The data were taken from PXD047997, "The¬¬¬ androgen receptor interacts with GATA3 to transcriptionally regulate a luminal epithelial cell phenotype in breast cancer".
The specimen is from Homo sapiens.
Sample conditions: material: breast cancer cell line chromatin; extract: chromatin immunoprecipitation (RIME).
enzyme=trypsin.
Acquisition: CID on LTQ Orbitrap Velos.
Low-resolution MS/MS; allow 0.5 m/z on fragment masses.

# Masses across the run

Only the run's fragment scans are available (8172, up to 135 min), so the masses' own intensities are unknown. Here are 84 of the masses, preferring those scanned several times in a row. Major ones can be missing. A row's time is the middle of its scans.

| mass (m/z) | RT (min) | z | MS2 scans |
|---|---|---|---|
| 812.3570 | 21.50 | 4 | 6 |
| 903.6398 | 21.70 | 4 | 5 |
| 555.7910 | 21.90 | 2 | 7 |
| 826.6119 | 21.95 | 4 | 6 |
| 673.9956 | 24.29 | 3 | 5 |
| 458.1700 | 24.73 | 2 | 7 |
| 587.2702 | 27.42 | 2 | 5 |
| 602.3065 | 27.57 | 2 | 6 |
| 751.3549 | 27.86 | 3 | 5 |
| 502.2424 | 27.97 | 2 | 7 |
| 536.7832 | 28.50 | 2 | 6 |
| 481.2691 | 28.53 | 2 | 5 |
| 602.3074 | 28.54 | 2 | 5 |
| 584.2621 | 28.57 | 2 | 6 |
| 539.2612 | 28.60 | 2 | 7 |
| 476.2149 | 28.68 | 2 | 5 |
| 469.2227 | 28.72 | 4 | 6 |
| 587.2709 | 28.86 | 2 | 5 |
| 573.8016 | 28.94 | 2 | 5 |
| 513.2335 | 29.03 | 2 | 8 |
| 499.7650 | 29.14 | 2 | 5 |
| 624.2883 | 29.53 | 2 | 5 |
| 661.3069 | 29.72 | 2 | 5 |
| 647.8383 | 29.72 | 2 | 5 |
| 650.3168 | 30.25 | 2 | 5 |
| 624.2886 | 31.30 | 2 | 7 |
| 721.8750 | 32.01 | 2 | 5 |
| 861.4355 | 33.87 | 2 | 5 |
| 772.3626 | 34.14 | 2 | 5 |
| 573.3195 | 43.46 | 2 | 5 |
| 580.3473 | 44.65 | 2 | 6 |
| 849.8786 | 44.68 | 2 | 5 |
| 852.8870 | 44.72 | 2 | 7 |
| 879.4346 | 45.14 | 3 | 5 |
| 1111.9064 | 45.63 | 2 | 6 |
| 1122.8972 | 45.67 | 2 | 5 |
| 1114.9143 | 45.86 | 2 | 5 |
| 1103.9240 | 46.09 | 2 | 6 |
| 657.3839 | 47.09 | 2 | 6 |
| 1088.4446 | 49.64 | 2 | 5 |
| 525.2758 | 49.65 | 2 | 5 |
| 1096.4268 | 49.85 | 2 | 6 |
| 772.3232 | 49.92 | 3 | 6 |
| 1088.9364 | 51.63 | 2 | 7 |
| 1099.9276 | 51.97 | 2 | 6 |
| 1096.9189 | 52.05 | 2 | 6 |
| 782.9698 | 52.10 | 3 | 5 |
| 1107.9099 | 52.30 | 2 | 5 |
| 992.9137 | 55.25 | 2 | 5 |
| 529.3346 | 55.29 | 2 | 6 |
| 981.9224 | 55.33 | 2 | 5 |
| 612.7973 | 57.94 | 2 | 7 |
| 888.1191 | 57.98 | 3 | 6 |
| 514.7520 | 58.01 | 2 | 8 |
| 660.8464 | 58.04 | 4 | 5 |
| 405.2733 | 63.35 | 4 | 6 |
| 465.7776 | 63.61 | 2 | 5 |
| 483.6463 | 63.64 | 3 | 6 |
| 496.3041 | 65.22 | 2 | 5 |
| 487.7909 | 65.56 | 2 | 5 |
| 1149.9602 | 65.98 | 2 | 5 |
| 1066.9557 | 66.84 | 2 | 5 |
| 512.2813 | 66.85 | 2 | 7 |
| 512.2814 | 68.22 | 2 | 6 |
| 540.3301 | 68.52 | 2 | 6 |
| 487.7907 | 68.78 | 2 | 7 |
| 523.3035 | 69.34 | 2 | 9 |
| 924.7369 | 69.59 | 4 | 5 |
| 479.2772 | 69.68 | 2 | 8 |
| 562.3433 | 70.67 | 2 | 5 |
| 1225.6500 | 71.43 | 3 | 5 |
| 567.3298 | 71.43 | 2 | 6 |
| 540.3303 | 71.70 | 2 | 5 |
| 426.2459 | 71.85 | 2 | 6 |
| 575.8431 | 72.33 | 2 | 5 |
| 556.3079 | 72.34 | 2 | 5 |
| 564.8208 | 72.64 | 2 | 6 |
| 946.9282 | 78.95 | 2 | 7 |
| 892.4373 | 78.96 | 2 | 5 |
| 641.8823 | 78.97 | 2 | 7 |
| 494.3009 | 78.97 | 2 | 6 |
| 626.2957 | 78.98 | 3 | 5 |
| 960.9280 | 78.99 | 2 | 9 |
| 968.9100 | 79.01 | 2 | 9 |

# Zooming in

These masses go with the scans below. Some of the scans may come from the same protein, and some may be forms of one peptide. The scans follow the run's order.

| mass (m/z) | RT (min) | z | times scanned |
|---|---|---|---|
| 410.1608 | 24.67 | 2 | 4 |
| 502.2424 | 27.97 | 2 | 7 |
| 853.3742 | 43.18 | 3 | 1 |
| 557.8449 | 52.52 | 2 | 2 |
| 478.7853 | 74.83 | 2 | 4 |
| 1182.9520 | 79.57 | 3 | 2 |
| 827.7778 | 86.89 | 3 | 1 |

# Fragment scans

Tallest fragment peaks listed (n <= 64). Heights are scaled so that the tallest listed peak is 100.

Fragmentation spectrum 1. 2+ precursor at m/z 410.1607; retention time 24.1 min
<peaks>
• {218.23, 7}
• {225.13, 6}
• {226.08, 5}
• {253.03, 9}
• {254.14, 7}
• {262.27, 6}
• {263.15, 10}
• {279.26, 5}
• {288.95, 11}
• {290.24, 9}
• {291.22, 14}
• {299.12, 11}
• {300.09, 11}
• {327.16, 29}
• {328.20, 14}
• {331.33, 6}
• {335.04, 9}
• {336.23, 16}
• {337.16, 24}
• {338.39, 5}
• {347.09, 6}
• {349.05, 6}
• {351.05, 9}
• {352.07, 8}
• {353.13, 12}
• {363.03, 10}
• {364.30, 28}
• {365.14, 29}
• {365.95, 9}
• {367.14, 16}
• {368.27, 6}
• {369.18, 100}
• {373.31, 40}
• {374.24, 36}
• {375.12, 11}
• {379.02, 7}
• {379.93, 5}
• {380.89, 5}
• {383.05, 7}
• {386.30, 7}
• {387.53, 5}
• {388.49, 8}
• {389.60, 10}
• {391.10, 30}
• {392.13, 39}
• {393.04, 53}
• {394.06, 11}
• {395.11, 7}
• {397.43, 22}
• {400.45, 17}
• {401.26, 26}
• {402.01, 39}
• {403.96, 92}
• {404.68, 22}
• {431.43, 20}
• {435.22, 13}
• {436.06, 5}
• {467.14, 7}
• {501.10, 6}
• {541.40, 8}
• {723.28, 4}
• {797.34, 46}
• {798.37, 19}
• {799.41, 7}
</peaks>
Peptide matches: no peptide assigned

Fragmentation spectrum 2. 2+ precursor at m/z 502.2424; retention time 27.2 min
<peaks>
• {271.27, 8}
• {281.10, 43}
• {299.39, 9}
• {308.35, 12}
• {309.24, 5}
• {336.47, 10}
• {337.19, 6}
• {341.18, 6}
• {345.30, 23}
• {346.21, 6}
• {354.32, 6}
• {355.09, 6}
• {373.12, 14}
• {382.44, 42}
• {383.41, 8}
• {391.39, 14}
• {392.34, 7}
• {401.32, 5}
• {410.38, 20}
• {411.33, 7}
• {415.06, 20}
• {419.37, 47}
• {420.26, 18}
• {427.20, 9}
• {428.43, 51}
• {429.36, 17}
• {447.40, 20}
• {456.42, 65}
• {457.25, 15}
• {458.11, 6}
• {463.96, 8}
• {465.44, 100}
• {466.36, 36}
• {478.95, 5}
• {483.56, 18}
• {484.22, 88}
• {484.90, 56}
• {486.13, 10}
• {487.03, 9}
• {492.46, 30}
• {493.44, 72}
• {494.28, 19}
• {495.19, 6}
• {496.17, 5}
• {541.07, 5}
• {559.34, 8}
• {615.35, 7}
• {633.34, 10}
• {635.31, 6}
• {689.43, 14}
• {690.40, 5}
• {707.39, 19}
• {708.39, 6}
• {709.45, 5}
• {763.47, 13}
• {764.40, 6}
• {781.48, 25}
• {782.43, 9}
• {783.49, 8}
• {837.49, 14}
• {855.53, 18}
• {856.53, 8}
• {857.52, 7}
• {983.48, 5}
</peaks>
Peptide matches: no peptide assigned

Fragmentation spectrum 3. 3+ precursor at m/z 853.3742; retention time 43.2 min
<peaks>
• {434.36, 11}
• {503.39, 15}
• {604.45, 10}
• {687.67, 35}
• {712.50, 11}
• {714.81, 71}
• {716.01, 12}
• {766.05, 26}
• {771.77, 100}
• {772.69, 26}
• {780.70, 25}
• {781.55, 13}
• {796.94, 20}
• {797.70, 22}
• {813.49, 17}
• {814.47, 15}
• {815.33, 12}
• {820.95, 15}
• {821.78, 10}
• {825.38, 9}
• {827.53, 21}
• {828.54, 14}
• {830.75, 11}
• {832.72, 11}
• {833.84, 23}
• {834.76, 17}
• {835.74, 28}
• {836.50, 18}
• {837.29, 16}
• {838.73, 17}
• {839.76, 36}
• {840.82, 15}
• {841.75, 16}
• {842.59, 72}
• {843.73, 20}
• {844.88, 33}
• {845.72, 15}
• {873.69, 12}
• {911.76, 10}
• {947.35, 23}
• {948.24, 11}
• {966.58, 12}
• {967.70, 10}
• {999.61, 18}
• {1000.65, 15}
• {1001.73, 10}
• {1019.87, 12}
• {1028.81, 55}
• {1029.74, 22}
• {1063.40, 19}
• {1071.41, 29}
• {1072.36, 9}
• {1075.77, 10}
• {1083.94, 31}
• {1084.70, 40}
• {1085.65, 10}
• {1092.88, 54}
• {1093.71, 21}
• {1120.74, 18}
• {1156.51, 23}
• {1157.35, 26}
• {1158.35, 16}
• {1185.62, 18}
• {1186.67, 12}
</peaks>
Peptide matches: unassigned

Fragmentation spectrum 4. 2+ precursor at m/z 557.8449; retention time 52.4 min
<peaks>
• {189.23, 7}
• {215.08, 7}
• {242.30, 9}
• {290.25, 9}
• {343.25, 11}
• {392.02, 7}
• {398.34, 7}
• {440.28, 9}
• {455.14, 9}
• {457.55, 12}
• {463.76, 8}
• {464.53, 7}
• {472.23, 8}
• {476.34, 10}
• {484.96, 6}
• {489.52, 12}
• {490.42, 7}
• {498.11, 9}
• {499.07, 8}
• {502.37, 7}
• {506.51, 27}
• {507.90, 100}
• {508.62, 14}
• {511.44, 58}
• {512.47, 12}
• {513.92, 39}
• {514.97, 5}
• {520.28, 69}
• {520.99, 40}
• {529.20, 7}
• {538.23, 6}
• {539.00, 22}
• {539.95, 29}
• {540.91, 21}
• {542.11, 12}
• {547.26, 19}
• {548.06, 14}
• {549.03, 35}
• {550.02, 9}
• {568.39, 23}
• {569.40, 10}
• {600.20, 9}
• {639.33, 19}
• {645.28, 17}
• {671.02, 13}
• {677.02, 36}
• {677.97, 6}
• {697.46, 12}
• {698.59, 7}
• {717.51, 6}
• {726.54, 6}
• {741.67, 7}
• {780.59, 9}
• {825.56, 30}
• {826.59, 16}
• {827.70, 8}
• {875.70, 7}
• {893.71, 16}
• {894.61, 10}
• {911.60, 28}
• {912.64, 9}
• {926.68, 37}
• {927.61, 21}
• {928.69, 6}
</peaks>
Peptide matches: {"LQGVIKSLEK": 0.65}
Protein: Cilia- and flagella-associated protein 57 (CFAP57, Q96MR6), if the peptide is right
Annotation: b2+ = 242.30 | b4+ = 398.34 | y4+ = 476.34 | b5+ = 511.44 | b5+ M+1 = 512.47 | prec-H2O++ = 549.03 | b6+ = 639.33 | y6+ = 717.51 | b7+ = 726.54

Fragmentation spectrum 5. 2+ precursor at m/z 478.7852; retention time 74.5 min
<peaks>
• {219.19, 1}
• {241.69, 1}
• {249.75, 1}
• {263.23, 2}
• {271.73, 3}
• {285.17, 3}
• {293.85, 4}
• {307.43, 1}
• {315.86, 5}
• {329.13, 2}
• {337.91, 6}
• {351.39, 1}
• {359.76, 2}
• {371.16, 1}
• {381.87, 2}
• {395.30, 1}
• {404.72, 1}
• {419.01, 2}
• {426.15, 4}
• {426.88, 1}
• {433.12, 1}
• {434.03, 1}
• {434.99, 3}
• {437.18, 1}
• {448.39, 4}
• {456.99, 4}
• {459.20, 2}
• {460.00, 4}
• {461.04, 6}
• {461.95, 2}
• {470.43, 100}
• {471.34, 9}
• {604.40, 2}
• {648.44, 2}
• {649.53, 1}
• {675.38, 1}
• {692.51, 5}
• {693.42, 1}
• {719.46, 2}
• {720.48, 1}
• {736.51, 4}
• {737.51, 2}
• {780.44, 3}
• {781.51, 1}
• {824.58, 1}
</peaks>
Peptide matches: {"AAKKAGGTPR": 0.35}
Protein: Histone H1.2 (H1-2, P16403), if the peptide is right
Annotation: none made

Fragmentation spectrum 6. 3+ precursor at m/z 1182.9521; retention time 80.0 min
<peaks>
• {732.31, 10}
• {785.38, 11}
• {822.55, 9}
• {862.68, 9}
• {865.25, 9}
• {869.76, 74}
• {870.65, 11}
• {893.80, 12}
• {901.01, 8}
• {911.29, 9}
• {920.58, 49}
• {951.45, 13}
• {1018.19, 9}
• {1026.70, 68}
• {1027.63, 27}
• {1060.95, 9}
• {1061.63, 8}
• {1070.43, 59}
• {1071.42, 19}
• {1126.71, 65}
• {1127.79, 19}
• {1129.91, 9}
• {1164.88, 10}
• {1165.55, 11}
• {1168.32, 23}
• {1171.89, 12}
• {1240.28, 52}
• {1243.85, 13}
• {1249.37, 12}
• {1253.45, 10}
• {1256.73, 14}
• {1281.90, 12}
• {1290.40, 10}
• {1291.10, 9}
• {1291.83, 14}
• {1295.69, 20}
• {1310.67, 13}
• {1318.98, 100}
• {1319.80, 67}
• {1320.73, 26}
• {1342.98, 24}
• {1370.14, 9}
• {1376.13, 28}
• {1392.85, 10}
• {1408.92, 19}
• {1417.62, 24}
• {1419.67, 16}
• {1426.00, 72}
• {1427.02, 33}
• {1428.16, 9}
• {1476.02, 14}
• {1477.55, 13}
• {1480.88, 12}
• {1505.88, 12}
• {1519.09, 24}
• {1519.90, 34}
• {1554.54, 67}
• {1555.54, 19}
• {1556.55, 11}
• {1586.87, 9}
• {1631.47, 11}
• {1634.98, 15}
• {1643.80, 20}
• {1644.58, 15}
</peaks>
Peptide matches: unknown

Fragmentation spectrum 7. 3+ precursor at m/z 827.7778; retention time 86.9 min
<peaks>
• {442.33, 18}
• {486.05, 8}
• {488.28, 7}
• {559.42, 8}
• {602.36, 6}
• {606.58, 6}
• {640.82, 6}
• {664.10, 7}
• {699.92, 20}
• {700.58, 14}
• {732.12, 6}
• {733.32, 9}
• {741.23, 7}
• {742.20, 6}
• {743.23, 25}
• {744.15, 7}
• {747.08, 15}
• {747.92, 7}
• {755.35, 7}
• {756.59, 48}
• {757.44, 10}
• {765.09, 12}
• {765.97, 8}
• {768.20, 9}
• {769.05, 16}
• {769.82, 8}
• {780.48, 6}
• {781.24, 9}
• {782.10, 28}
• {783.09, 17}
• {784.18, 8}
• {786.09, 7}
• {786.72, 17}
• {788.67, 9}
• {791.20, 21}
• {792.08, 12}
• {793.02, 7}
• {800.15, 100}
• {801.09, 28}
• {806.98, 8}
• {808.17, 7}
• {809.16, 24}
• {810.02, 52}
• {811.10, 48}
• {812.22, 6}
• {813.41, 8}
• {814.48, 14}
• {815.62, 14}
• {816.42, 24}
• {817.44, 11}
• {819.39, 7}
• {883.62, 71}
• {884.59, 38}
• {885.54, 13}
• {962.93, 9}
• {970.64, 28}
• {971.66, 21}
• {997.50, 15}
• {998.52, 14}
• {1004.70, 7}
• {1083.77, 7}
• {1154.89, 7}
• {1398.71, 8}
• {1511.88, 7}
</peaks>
Peptide matches: {"TVISWRGAVIEPEQGTELPSRR": 0.90}
Protein: Endoplasmic reticulum mannosyl-oligosaccharide 1,2-alpha-mannosidase (MAN1B1, Q9UKM7)
Annotation: b11++ = 606.58 | y12++ = 699.92 | b6+ = 743.23 | b6+ M+1 = 744.15 | y13++ = 756.59 | b7+ = 800.15 | b7+ M+1 = 801.09 | b9+ = 970.64 | b9+ M+1 = 971.66 | y12+ = 1398.71

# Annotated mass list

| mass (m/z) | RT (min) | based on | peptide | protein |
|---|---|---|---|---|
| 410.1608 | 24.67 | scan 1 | no label | - |
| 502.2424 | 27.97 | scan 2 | no label | - |
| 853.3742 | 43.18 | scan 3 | no label | - |
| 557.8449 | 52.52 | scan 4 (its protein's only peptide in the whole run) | LQGVIKSLEK (uncertain) | CFAP57, if the peptide is right (rests on one peptide) |
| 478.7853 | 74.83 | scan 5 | AAKKAGGTPR (only a guess) | H1-2, if the peptide is right |
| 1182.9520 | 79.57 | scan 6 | no label | - |
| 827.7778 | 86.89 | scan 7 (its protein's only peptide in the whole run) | TVISWRGAVIEPEQGTELPSRR | MAN1B1 (rests on one peptide) |